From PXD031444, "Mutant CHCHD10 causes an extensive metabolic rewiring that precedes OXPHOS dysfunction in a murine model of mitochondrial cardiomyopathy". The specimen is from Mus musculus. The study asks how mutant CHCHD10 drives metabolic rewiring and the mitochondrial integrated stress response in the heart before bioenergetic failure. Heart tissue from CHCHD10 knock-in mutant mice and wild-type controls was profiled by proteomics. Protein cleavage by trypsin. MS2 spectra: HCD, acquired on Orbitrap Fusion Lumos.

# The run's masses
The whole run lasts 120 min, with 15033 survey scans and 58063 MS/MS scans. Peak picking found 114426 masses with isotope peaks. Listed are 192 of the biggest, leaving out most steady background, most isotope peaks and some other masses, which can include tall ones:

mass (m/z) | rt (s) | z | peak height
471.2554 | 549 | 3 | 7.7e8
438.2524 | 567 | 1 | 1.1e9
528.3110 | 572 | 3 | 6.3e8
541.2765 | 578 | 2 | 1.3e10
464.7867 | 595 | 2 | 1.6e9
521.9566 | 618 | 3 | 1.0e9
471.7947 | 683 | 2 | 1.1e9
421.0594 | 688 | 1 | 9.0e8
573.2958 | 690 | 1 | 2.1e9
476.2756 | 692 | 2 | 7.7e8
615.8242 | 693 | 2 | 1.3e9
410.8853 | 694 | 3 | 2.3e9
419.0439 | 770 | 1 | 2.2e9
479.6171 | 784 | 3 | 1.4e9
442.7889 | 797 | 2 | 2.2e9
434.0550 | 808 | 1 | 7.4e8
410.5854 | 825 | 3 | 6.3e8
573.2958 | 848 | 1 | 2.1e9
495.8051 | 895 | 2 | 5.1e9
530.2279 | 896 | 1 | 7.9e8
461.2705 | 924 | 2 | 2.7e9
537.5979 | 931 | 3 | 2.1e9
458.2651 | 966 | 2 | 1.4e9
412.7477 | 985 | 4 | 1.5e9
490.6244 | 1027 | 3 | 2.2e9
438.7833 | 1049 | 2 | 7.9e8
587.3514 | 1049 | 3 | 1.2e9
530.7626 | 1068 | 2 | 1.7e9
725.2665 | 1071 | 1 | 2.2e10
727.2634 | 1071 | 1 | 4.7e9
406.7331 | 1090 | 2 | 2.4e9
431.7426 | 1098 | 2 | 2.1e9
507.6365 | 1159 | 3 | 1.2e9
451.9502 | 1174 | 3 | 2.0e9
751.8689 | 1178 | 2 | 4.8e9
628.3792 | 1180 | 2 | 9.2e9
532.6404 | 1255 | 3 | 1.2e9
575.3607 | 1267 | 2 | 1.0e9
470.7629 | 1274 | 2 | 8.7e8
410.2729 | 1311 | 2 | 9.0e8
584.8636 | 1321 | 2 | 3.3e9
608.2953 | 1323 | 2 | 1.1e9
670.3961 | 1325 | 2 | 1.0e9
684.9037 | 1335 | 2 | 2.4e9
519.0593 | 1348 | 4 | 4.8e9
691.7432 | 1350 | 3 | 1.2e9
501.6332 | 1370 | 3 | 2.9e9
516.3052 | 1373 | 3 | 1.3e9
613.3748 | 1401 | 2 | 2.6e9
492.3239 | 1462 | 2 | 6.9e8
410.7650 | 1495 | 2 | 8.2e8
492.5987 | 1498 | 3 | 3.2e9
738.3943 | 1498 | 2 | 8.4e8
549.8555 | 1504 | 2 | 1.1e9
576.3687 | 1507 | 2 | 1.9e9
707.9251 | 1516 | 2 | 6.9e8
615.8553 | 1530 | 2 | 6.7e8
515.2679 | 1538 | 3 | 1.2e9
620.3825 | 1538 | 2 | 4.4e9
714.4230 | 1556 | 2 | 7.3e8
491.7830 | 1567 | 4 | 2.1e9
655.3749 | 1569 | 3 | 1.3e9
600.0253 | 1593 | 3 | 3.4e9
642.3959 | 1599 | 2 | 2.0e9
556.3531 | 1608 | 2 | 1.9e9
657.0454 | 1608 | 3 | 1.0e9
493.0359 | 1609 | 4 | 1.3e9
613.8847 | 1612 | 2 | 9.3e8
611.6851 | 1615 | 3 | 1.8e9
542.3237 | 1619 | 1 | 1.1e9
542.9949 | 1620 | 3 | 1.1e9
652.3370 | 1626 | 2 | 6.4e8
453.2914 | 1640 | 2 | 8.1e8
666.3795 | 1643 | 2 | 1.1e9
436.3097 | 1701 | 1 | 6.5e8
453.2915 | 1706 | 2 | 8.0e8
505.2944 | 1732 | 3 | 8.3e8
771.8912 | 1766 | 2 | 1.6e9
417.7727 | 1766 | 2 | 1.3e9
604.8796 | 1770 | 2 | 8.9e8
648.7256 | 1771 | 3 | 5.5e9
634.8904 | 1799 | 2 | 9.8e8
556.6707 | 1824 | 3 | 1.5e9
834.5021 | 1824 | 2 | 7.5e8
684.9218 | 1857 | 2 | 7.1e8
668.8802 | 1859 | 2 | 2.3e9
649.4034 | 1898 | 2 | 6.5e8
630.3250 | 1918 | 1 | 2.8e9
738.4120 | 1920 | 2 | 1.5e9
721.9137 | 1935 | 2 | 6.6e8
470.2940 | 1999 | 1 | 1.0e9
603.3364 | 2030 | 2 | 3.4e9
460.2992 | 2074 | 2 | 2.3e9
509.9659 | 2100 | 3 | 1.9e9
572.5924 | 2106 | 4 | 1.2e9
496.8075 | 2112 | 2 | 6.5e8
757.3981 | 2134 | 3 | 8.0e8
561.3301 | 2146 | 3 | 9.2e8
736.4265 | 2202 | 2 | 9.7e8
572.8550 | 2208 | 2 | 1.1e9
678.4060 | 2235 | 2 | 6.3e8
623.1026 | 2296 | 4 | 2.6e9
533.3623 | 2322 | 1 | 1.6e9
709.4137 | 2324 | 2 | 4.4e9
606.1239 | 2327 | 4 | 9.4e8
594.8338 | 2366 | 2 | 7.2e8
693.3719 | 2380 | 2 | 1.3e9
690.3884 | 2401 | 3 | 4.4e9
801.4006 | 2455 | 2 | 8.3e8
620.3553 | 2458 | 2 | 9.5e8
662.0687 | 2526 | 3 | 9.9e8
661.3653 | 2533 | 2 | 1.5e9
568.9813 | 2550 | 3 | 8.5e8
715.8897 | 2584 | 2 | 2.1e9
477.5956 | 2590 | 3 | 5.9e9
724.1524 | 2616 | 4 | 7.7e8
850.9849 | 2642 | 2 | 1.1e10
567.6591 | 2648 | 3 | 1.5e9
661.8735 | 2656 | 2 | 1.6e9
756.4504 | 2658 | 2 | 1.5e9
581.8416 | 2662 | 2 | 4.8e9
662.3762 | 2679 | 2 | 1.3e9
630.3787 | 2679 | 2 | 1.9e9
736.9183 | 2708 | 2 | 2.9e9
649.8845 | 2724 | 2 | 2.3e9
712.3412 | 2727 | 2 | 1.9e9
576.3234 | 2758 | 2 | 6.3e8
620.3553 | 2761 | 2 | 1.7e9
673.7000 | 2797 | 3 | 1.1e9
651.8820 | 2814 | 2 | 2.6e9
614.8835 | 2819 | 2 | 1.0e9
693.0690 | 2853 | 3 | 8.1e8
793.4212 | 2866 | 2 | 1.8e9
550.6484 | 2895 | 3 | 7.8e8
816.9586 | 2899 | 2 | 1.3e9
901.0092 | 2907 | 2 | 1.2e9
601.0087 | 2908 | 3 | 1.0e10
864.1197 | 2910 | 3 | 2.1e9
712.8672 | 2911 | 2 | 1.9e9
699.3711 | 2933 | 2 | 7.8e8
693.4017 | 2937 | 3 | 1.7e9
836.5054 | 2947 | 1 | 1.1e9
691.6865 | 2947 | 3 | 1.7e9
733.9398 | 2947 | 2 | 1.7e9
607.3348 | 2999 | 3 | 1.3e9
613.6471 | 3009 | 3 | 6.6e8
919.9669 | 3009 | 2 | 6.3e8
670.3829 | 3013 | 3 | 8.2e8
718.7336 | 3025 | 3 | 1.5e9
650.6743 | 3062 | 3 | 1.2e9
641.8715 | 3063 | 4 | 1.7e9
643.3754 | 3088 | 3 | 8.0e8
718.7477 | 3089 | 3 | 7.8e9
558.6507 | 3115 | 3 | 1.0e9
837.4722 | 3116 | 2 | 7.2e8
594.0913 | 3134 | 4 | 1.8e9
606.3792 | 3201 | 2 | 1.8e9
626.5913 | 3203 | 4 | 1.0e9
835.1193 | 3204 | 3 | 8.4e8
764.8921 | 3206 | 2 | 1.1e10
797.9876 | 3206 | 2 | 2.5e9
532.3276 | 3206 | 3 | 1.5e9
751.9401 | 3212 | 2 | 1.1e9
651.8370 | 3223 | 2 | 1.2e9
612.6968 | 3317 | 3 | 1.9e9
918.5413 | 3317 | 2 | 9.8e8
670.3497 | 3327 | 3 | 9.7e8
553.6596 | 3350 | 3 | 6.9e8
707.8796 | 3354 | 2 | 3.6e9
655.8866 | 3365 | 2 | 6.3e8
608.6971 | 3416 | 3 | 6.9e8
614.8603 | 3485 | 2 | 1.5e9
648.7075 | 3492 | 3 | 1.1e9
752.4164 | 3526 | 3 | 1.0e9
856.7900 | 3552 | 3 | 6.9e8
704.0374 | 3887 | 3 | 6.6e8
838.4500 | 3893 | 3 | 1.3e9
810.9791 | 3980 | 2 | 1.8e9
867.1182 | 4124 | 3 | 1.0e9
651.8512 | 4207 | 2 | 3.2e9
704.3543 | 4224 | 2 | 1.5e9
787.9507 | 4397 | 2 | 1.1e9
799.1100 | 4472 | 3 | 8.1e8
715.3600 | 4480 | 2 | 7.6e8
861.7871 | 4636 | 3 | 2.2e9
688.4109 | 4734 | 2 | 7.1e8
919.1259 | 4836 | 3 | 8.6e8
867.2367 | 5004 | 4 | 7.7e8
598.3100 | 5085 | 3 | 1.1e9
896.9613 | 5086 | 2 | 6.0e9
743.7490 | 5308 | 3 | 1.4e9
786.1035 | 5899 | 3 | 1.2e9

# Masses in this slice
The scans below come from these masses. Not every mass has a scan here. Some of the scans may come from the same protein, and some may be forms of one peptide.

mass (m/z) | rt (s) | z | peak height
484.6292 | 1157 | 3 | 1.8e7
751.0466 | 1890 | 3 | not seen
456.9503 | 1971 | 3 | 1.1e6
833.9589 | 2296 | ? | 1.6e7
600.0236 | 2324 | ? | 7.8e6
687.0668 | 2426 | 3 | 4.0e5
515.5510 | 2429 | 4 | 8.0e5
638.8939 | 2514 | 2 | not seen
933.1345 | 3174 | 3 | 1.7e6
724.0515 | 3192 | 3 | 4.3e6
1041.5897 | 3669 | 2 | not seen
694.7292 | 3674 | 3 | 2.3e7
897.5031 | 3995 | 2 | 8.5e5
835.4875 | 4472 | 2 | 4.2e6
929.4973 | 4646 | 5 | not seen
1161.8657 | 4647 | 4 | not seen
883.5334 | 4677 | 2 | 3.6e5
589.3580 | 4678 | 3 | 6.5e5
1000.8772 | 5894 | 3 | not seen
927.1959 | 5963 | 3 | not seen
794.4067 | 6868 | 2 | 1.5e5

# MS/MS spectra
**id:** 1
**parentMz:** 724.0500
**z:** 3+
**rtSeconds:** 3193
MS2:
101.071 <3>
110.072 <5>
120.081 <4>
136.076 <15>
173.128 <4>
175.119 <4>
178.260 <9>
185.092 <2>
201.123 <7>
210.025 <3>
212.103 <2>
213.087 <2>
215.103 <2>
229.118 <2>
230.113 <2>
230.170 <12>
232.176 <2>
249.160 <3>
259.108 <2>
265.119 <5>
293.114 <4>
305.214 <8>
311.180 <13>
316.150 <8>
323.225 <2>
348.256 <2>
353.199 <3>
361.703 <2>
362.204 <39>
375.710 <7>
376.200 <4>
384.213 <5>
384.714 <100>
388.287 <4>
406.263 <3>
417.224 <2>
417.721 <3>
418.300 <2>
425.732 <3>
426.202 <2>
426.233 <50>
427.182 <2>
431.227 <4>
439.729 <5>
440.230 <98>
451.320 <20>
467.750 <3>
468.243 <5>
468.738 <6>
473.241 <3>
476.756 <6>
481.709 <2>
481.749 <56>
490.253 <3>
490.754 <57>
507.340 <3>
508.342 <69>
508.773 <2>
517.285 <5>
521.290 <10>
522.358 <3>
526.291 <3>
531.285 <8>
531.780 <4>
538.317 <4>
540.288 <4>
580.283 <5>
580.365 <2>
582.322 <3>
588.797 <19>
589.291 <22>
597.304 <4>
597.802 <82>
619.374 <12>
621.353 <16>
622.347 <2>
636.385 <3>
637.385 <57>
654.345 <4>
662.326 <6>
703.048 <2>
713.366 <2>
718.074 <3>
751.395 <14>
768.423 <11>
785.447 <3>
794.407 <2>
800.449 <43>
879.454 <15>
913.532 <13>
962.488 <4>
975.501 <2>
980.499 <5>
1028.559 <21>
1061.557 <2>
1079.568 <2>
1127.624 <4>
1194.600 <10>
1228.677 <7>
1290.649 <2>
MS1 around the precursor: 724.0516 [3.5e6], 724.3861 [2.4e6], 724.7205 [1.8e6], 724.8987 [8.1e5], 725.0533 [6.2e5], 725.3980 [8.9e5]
Candidate peptides: no peptide assigned

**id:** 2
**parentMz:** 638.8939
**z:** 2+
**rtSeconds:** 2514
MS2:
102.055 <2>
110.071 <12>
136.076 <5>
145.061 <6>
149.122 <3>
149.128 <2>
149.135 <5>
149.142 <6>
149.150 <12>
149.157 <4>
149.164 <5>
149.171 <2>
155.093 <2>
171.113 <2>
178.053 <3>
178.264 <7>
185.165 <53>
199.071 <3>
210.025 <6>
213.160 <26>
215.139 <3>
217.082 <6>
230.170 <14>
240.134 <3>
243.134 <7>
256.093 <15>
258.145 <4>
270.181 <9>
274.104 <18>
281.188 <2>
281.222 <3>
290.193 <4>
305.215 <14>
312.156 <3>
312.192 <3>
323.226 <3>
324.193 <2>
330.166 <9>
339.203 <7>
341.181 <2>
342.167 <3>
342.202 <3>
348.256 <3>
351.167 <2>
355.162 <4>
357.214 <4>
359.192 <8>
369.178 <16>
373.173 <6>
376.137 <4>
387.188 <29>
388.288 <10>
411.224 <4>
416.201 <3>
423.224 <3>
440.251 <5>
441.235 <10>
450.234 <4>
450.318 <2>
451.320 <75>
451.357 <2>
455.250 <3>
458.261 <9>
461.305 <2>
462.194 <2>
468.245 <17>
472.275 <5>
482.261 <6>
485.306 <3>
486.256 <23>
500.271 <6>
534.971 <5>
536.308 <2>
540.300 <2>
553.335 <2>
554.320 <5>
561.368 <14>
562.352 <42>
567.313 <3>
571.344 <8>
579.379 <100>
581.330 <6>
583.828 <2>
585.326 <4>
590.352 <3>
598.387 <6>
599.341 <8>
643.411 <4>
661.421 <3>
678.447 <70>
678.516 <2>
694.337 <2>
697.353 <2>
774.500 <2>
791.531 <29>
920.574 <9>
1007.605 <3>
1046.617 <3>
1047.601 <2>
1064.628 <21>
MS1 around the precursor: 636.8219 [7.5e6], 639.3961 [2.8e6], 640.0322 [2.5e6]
Candidate peptides:
1. VIGSELVQK(+304.21) | 99%
What each peak is:
102.055 → immonium E
145.061 → int. GS
171.113 → int. IG
185.165 → a2
199.071 → int. SE-H2O
213.160 → b2
215.139 → int. EL-CO
217.082 → int. SE
240.134 → int. IGS-H2O
243.134 → int. EL
256.093 → int. GSE-H2O
258.145 → int. IGS
270.181 → b3
274.104 → int. GSE
305.215 → intact tag
312.156 → int. SEL-H2O
324.193 → int. ELV-H2O
330.166 → int. SEL
339.203 → b4-H2O
342.202 → int. ELV
357.214 → b4
387.188 → int. IGSE
451.320 → y1
458.261 → a5
468.245 → b5-H2O
486.256 → b5
561.368 → y2-H2O
562.352 → y2-NH3
571.344 → a6
579.379 → y2
581.330 → b6-H2O
599.341 → b6
661.421 → y3-NH3
678.447 → y3
774.500 → y4-NH3
791.531 → y4
920.574 → y5
1007.605 → y6
1046.617 → y7-H2O
1047.601 → y7-NH3
1064.628 → y7

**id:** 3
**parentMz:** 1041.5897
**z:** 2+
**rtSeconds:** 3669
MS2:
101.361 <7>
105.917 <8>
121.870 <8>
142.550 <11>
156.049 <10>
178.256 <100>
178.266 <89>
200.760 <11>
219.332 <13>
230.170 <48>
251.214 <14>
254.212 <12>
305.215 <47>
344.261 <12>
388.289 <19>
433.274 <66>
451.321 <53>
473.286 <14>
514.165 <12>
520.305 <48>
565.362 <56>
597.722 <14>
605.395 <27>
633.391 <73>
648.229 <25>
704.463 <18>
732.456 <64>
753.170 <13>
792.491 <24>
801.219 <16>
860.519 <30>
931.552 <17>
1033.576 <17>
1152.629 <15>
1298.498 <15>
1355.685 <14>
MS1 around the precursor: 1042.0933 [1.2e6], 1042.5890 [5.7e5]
Candidate peptides:
1. (+304.21)-QSLVQATEENLNK(+304.21) | 99%
What each peak is:
305.215 → intact tag
433.274 → b1
451.321 → y1
520.305 → b2
565.362 → y2
605.395 → a3
633.391 → b3
704.463 → a4
732.456 → b4
792.491 → y4
860.519 → b5
931.552 → b6

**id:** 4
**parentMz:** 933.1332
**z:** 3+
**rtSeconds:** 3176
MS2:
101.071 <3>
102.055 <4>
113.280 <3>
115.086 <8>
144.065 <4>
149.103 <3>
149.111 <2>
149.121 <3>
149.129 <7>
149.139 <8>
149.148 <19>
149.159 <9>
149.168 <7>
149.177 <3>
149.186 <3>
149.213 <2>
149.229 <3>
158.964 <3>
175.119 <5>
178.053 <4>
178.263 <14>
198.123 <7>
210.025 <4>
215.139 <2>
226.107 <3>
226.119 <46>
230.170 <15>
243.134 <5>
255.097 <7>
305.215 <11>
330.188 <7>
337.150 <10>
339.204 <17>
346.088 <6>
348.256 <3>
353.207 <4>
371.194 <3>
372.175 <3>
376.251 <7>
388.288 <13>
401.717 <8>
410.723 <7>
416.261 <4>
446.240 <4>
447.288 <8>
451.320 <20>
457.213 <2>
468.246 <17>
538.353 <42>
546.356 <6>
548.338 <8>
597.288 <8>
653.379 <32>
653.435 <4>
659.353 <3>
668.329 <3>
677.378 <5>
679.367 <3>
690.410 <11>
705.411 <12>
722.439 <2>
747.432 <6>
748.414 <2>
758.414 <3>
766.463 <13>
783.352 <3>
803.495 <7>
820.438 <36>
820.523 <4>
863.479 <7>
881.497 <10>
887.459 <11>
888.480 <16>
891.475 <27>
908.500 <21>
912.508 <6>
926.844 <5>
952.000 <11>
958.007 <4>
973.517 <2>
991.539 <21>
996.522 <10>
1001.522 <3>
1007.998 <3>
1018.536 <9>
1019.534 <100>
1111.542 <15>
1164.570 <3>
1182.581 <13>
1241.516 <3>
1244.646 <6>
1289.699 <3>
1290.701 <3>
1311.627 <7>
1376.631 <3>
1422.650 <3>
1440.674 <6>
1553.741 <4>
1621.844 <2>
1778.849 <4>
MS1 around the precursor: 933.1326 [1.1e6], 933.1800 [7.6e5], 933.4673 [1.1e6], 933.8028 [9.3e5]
Candidate peptides:
1. (+42.01)-TEK(+304.21)DAQPQLEEADDDLDSK(+304.21) | 99%
What each peak is:
101.071 → immonium Q
102.055 → immonium E
144.065 → b1
198.123 → int. QP-CO
215.139 → int. LE-CO
226.119 → int. QP
243.134 → int. LE
255.097 → b2-H2O
305.215 → intact tag
339.204 → int. PQL
346.088 → int. DDD
353.207 → b3++
371.194 → int. QLE
372.175 → int. LEE
401.717 → b4-H2O++
410.723 → b4++
446.240 → b5++
451.320 → y1
468.246 → int. PQLE
538.353 → y2
548.338 → int. K(+304.21)D
597.288 → int. PQLEE
653.379 → y3
668.329 → int. PQLEEA
677.378 → int. EK(+304.21)D
679.367 → b9++
705.411 → b3
747.432 → int. K(+304.21)DAQ
748.414 → int. EK(+304.21)DA
766.463 → y4
820.438 → b4
863.479 → y5-H2O
881.497 → y5
891.475 → b5
991.539 → a6
996.522 → y6
1001.522 → b6-H2O
1019.534 → b6
1111.542 → y7
1164.570 → y8-H2O
1182.581 → y8
1244.646 → b8
1311.627 → y9
1422.650 → y10-H2O
1440.674 → y10
1553.741 → y11
1778.849 → y13

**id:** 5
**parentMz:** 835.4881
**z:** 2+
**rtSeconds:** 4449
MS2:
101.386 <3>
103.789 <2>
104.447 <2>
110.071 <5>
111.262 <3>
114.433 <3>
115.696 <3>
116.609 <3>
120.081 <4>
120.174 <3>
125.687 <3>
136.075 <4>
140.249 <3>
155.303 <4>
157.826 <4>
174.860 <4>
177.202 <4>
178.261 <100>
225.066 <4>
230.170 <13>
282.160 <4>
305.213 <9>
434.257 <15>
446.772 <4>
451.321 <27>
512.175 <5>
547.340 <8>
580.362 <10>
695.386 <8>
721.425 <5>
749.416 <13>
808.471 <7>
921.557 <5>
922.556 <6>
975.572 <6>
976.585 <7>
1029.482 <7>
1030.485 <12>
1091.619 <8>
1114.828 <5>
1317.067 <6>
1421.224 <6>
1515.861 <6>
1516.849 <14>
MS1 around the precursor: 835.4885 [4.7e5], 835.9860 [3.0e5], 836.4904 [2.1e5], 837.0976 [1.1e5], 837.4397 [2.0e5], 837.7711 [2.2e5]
Candidate peptides:
1. (+304.21)-ELAMDLIEK(+304.21) | 75%
What each peak is:
305.213 → intact tag
434.257 → b1
451.321 → y1
547.340 → b2
580.362 → y2
721.425 → a4
749.416 → b4
921.557 → y5

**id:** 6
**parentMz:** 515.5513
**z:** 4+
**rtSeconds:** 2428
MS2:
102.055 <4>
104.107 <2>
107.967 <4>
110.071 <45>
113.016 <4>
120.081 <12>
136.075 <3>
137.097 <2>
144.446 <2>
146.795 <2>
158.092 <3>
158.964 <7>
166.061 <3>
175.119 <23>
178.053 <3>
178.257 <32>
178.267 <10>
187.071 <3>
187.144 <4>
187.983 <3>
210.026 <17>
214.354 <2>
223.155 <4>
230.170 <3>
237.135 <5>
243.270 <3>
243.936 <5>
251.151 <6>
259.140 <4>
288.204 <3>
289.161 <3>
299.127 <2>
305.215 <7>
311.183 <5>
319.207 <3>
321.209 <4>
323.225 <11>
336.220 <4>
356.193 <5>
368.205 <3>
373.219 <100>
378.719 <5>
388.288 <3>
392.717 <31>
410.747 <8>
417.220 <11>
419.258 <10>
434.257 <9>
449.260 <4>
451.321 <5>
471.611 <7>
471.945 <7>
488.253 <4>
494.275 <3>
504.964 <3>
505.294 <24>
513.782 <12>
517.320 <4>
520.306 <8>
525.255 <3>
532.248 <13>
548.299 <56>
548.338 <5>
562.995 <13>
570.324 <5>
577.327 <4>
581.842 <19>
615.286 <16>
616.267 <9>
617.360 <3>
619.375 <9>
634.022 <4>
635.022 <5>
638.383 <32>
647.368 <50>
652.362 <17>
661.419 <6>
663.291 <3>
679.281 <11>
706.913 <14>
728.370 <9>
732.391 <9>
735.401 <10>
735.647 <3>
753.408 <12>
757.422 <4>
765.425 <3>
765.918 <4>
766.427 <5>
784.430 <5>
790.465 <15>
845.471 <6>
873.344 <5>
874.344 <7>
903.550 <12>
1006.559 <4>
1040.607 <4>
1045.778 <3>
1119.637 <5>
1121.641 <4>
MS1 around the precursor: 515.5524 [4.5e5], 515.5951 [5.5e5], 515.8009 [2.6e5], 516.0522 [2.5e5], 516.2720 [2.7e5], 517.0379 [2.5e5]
Candidate peptides:
1. (+304.21)-NEVHLEIK(+304.21)DPTR | 99%
What each peak is:
102.055 → immonium E
110.071 → immonium H
158.092 → y1-NH3
175.119 → y1
223.155 → int. HL-CO
237.135 → int. VH
251.151 → int. HL
259.140 → y2-NH3
305.215 → intact tag
356.193 → y3-NH3
373.219 → y3
392.717 → b4++
419.258 → b1
449.260 → b5++
471.611 → y9+++
471.945 → y9+++ 13C
513.782 → b6++
517.320 → y6++
520.306 → a2
548.299 → b2
548.338 → int. K(+304.21)D
562.995 → b9+++
570.324 → b7++
581.842 → y7++
619.375 → a3
638.383 → y8++
647.368 → b3
661.419 → int. IK(+304.21)D
706.913 → y9++
784.430 → b4
790.465 → int. EIK(+304.21)D

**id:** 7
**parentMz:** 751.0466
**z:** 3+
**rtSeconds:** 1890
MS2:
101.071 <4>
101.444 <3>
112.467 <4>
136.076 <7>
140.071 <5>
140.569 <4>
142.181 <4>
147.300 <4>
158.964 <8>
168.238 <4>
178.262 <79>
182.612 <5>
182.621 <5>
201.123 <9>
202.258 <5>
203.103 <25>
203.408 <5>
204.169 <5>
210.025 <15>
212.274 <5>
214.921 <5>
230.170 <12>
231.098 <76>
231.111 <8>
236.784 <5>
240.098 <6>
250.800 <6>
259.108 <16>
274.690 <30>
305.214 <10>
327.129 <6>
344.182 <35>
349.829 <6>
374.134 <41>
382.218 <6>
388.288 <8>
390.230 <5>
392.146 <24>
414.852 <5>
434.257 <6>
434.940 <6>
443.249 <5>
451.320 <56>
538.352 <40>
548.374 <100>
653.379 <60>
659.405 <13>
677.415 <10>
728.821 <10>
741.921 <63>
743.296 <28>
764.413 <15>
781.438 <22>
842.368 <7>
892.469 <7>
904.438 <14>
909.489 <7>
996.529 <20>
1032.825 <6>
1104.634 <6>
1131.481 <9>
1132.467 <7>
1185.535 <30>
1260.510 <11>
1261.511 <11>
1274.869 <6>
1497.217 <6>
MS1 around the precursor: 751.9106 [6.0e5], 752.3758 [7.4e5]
Candidate peptides: no reliable match

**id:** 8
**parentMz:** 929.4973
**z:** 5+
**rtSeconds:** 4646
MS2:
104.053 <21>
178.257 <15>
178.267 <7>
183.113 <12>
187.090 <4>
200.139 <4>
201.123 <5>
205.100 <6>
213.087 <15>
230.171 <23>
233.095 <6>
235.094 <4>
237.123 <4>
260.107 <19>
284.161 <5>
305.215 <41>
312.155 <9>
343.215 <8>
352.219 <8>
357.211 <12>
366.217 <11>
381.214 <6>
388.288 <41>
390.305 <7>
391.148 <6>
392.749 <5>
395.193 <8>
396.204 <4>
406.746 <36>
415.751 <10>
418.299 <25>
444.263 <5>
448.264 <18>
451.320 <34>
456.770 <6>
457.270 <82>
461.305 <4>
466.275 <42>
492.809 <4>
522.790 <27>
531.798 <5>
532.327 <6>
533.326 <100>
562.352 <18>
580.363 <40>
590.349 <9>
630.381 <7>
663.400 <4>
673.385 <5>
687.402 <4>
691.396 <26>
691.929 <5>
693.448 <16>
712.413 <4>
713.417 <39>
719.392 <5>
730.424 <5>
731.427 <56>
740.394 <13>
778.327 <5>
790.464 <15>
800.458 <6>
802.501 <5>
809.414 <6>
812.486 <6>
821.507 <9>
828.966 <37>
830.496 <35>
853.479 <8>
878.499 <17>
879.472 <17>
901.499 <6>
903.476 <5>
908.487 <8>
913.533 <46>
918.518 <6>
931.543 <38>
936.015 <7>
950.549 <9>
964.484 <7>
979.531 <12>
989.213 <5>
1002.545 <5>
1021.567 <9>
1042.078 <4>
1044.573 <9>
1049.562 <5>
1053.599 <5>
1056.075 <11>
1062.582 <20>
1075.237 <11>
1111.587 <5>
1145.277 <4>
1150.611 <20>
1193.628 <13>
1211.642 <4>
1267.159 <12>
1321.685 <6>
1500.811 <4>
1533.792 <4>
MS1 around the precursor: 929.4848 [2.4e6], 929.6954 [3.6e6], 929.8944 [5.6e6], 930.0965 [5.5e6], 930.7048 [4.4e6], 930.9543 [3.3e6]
Candidate peptides:
1. (+304.21)-IDPTVTMMQVEEK(+304.21)PDVTYSDVGGC(+57.02)K(+304.21)EQIEK(+304.21) | 99%
What each peak is:
104.053 → immonium M
183.113 → int. TV-H2O
201.123 → int. TV
205.100 → int. TM-CO
213.087 → int. DP
233.095 → int. TM
260.107 → int. MQ
305.215 → intact tag
312.155 → int. PDV
390.305 → a1
391.148 → int. MMQ
418.299 → b1
451.320 → y1
533.326 → b2
562.352 → y2-H2O
580.363 → y2
630.381 → b3
673.385 → int. EEK(+304.21)-H2O
691.396 → int. EEK(+304.21)
691.929 → y6++
693.448 → y3
713.417 → b4-H2O
731.427 → b4
790.464 → int. VEEK(+304.21)
800.458 → y8++
802.501 → a5
812.486 → b5-H2O
821.507 → y4
828.966 → y9++
830.496 → b5
878.499 → y10++
913.533 → b6-H2O
931.543 → b6
936.015 → y11++
950.549 → y5
979.531 → y12++
989.213 → y18+++
1044.573 → b7-H2O
1056.075 → b13++
1062.582 → b7
1075.237 → y20+++
1111.587 → y14++
1193.628 → b8
1211.642 → b16++
1267.159 → y17++
1321.685 → b9

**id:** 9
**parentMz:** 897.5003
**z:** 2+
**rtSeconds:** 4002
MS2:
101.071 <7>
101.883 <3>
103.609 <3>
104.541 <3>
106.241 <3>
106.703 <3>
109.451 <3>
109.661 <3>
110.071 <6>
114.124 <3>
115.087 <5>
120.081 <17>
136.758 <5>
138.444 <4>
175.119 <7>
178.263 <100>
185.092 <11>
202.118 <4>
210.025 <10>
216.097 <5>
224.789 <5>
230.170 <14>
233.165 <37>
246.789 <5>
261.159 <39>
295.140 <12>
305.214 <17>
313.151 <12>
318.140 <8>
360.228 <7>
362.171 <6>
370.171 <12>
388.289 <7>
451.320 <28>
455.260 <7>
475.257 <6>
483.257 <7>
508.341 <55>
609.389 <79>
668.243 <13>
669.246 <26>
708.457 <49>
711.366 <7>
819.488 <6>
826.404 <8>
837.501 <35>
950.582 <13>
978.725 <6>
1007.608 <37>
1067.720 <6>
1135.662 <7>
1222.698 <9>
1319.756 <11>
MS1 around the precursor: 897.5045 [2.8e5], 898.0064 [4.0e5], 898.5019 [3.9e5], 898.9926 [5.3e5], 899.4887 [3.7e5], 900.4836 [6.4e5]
Candidate peptides:
1. LFVDPSQGLEVTGK(+304.21) | 99%
What each peak is:
101.071 → immonium Q
120.081 → immonium F
185.092 → int. PS
216.097 → int. SQ
233.165 → a2
261.159 → b2
295.140 → int. PSQ-H2O
305.214 → intact tag
313.151 → int. PSQ
360.228 → b3
362.171 → int. FVD
370.171 → int. PSQG
451.320 → y1
475.257 → b4
483.257 → int. PSQGL
508.341 → y2
609.389 → y3
708.457 → y4
819.488 → y5-H2O
826.404 → b8-H2O
837.501 → y5
950.582 → y6
1007.608 → y7
1135.662 → y8
1222.698 → y9
1319.756 → y10

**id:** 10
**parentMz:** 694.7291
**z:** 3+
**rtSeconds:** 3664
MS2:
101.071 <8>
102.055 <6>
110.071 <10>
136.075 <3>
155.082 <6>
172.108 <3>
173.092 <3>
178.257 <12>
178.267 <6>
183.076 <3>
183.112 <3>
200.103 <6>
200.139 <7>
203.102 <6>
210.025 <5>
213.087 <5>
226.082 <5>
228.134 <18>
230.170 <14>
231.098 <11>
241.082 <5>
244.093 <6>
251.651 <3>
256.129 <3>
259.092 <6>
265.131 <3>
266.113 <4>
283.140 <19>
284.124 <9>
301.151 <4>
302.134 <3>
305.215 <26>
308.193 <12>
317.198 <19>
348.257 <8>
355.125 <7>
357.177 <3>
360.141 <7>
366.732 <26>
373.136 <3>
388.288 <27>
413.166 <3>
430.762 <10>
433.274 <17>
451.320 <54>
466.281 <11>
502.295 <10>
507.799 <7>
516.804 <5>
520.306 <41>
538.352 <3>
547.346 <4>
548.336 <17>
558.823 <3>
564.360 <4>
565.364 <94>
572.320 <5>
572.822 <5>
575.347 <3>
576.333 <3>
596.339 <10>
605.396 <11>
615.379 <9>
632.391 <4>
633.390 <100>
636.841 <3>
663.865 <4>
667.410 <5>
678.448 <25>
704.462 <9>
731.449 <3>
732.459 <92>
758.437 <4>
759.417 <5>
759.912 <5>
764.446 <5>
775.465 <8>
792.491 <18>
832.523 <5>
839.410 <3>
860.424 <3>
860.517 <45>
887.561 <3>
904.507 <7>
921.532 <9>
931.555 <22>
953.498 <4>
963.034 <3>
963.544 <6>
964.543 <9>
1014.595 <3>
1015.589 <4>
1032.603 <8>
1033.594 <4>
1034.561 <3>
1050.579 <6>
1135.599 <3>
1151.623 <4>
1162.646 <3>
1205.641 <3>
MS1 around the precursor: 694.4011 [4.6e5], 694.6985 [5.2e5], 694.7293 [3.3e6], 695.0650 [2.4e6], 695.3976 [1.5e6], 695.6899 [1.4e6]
Same neutral mass as scan 3, in a different charge state and at about the same time. Recurring here: that scan's b2, b3, b4, b5, b6, y1, y2 and y4.
Candidate peptides:
1. (+304.21)-QSLVQATEENLNK(+304.21) | 99%
What each peak is:
101.071 → immonium Q
102.055 → immonium E
155.082 → int. AT-H2O
172.108 → int. QA-CO
173.092 → int. AT
200.103 → int. QA
200.139 → int. VQ-CO
203.102 → int. TE-CO
213.087 → int. TE-H2O
226.082 → int. EN-H2O
228.134 → int. VQ
231.098 → int. TE
241.082 → int. EE-H2O
244.093 → int. EN
259.092 → int. EE
283.140 → int. QAT-H2O
284.124 → int. ATE-H2O
301.151 → int. QAT
302.134 → int. ATE
305.215 → intact tag
355.125 → int. EEN-H2O
357.177 → int. ENL
360.141 → int. TEE
373.136 → int. EEN
433.274 → b1
451.320 → y1
502.295 → b2-H2O
520.306 → b2
548.336 → y2-NH3
565.364 → y2
605.396 → a3
615.379 → b3-H2O
633.390 → b3
678.448 → y3
704.462 → a4
732.459 → b4
775.465 → y4-NH3
792.491 → y4
832.523 → a5
860.517 → b5
904.507 → y5-NH3
921.532 → y5
931.555 → b6
1014.595 → b7-H2O
1032.603 → b7
1050.579 → y6
1151.623 → y7
1205.641 → y8-NH3

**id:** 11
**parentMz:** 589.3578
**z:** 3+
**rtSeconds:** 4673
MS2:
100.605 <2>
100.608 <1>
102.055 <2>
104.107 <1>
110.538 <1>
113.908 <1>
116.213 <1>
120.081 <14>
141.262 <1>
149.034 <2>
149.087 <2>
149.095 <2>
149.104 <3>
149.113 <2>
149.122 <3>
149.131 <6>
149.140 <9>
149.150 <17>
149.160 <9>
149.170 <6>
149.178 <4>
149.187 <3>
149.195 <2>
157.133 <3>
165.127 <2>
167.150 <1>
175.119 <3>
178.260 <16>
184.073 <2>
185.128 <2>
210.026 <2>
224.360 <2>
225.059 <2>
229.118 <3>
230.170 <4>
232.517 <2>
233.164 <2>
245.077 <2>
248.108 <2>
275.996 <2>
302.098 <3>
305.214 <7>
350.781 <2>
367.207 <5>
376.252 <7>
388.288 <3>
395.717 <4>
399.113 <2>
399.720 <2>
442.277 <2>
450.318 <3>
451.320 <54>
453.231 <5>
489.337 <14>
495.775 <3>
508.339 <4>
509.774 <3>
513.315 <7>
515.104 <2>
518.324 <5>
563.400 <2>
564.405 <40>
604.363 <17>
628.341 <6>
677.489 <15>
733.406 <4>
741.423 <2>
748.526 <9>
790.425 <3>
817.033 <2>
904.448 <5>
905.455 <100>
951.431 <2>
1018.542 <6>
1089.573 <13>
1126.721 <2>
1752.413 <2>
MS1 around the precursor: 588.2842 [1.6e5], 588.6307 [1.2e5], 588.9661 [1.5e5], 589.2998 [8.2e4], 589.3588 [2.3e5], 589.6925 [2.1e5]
Candidate peptides:
1. (+304.21)-ALDEGDIALLK(+304.21) | 99%
What each peak is:
102.055 → immonium E
157.133 → int. IA-CO
185.128 → int. IA
229.118 → int. LD
245.077 → int. DE
302.098 → int. DEG
305.214 → intact tag
376.252 → b1
451.320 → y1
489.337 → b2
564.405 → y2
604.363 → b3
677.489 → y3
733.406 → b4
748.526 → y4
790.425 → b5
905.455 → b6
1018.542 → b7
1089.573 → b8

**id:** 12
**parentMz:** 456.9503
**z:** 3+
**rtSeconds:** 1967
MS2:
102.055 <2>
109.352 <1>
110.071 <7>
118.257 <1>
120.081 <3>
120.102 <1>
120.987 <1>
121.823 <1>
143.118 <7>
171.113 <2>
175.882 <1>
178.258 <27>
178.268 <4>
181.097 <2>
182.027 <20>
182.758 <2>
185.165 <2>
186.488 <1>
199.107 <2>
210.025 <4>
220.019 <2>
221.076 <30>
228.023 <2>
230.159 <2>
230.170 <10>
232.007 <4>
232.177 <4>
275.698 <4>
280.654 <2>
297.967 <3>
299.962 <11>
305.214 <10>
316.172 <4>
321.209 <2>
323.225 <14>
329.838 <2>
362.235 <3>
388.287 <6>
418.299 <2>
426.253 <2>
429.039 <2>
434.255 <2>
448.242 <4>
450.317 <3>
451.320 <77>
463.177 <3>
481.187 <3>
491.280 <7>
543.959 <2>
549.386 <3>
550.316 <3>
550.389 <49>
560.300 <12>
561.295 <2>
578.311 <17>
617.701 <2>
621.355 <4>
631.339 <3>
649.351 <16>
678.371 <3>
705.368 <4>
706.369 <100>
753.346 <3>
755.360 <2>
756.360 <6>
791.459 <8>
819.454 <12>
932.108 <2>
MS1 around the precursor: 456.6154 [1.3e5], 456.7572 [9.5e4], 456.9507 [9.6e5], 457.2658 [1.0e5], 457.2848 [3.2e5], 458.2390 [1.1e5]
Candidate peptides:
1. (+304.21)-GESAGIVK(+304.21) | 99%
What each peak is:
102.055 → immonium E
143.118 → int. GI-CO
171.113 → int. GI
275.698 → y2++
305.214 → intact tag
362.235 → b1
451.320 → y1
491.280 → b2
550.316 → a3
550.389 → y2
560.300 → b3-H2O
578.311 → b3
621.355 → a4
631.339 → b4-H2O
649.351 → b4
678.371 → a5
706.369 → b5
791.459 → a6
819.454 → b6

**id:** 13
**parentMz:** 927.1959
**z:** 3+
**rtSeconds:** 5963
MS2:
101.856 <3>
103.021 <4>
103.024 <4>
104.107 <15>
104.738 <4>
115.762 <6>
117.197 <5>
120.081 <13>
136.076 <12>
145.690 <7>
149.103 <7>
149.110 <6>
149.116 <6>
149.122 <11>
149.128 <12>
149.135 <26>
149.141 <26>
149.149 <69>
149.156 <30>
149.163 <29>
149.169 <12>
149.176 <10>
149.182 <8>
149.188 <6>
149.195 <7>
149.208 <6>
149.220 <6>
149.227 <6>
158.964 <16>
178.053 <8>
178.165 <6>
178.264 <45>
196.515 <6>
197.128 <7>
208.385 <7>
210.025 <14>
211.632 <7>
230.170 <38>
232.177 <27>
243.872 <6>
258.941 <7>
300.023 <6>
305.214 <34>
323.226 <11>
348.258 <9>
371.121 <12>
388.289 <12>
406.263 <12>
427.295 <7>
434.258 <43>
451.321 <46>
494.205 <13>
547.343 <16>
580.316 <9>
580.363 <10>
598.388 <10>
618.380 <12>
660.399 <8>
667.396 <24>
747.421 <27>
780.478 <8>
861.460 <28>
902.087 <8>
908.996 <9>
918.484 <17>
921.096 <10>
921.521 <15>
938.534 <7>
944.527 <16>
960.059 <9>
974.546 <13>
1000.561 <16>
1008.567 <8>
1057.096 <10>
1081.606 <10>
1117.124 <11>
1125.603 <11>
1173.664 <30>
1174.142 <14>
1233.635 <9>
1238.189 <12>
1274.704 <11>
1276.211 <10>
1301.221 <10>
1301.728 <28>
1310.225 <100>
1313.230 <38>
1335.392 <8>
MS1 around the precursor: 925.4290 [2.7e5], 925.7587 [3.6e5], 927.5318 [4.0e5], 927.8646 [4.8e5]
Candidate peptides:
1. (+304.21)-ELAENINAVTLLREELSEK(+304.21) | 99%
What each peak is:
305.214 → intact tag
406.263 → a1
427.295 → int. VTLL
434.258 → b1
451.321 → y1
547.343 → b2
580.363 → y2
618.380 → b3
667.396 → y3
747.421 → b4
780.478 → y4
861.460 → b5
921.521 → prec-NH3+++
960.059 → y14++
974.546 → b6
1000.561 → b15++
1008.567 → y15-NH3++
1057.096 → b16++
1081.606 → y16++
1117.124 → y17++
1173.664 → y18++

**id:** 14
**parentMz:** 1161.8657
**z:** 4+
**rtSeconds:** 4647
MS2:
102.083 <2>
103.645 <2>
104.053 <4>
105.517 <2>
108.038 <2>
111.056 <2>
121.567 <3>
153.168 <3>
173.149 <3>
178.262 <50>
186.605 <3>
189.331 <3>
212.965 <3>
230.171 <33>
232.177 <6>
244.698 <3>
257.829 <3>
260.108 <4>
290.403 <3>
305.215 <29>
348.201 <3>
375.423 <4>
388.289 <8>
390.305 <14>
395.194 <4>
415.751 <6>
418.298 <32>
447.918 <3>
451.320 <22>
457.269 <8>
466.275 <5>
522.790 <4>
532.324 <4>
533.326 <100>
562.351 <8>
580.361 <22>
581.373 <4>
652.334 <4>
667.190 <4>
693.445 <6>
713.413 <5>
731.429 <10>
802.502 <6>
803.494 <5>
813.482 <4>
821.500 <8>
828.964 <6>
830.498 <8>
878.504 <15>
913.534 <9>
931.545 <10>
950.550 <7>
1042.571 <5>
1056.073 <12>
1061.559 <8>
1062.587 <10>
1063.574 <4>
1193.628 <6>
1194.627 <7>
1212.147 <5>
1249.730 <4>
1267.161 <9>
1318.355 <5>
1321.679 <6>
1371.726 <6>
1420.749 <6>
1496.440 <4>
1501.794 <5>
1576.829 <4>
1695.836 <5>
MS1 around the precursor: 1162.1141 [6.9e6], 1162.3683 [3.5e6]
Candidate peptides:
1. (+304.21)-IDPTVTMMQVEEK(+304.21)PDVTYSDVGGC(+57.02)K(+304.21)EQIEK(+304.21) as its M+1 isotope | 99%
What each peak is:
104.053 → immonium M
260.108 → int. MQ
305.215 → intact tag
390.305 → a1
418.298 → b1
451.320 → y1
533.326 → b2
562.351 → y2-H2O
580.361 → y2
693.445 → y3
713.413 → b4-H2O
731.429 → b4
802.502 → a5
803.494 → y4-H2O
821.500 → y4
828.964 → y9++
830.498 → b5
878.504 → y10++
913.534 → b6-H2O
931.545 → b6
950.550 → y5
1056.073 → b13++
1062.587 → b7
1193.628 → b8
1194.627 → y23+++
1267.161 → y17++
1321.679 → b9
1420.749 → b10

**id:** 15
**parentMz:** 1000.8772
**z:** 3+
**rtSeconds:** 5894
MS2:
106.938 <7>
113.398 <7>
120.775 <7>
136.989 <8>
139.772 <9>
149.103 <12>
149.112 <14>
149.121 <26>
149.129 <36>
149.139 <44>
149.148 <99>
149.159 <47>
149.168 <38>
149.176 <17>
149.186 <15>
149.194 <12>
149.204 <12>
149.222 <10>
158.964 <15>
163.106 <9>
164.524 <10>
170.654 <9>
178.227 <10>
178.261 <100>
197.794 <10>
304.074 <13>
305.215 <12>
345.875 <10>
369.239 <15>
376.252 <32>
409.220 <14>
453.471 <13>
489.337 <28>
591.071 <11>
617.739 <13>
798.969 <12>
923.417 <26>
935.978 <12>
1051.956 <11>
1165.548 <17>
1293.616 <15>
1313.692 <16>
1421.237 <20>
Candidate peptides:
1. (+304.21)-AILTESENK(+304.21)LQELGQEAEAYR | 90%
What each peak is:
305.215 → intact tag
376.252 → b1
409.220 → y3
489.337 → b2
923.417 → y8
1165.548 → y10
1293.616 → y11

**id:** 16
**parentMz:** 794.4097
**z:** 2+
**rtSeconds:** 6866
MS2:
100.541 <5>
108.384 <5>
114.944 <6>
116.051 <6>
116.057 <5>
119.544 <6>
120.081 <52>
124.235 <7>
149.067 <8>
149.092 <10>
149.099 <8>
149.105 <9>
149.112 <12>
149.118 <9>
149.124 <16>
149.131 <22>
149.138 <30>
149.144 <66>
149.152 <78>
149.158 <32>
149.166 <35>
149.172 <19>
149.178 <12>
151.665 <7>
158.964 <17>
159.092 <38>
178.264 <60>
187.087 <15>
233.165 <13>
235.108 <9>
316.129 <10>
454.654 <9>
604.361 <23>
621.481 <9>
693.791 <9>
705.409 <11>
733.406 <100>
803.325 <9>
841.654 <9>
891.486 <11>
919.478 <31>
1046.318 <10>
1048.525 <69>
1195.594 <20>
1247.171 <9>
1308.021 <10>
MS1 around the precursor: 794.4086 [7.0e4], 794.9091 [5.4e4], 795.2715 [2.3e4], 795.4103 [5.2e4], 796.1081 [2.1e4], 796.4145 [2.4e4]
Candidate peptides: no peptide assigned

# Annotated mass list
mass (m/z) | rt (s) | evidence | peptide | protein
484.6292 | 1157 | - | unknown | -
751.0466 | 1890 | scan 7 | unknown | -
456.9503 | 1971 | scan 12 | (+304.21)-GESAGIVK(+304.21) | Itih4
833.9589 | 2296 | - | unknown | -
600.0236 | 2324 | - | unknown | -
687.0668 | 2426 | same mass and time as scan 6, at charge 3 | (+304.21)-NEVHLEIK(+304.21)DPTR | Nrcam
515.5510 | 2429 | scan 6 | (+304.21)-NEVHLEIK(+304.21)DPTR | Nrcam
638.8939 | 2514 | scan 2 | VIGSELVQK(+304.21) | Psmc2
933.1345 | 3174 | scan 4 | (+42.01)-TEK(+304.21)DAQPQLEEADDDLDSK(+304.21) | Arhgdib
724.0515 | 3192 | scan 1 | unknown | -
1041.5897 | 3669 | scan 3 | (+304.21)-QSLVQATEENLNK(+304.21) | Itih4
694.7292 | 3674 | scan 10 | (+304.21)-QSLVQATEENLNK(+304.21) | Itih4
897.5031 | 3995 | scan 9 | LFVDPSQGLEVTGK(+304.21) | Itih4
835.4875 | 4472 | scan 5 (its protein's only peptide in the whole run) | (+304.21)-ELAMDLIEK(+304.21) (uncertain) | Zzef1, if the peptide is right (rests on one peptide)
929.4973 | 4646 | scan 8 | (+304.21)-IDPTVTMMQVEEK(+304.21)PDVTYSDVGGC(+57.02)K(+304.21)EQIEK(+304.21) | Psmc2
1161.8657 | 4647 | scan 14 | (+304.21)-IDPTVTMMQVEEK(+304.21)PDVTYSDVGGC(+57.02)K(+304.21)EQIEK(+304.21) as its M+1 isotope | Psmc2
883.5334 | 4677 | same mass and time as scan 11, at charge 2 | (+304.21)-ALDEGDIALLK(+304.21) | Psmc2
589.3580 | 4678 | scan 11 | (+304.21)-ALDEGDIALLK(+304.21) | Psmc2
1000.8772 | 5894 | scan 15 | (+304.21)-AILTESENK(+304.21)LQELGQEAEAYR | Golga4
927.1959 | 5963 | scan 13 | (+304.21)-ELAENINAVTLLREELSEK(+304.21) | Golga4
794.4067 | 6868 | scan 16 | unknown | -

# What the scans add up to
- Scans 2, 8, 11 and 14: 3 peptides of 26S proteasome regulatory subunit 7 (Psmc2, P46471). These scans cover residues 24-34, 157-186 and 240-248 of its 433 residues.
- Scans 3, 9, 10 and 12: 3 peptides of Inter alpha-trypsin inhibitor, heavy chain 4 (Itih4, A6X935). These scans cover residues 112-119, 324-336 and 773-786 of its 942 residues.
- Scans 13 and 15: 2 peptides of Golgin subfamily A member 4 (Golga4, Q91VW5). These scans cover residues 566-586 and 1362-1380 of its 2238 residues.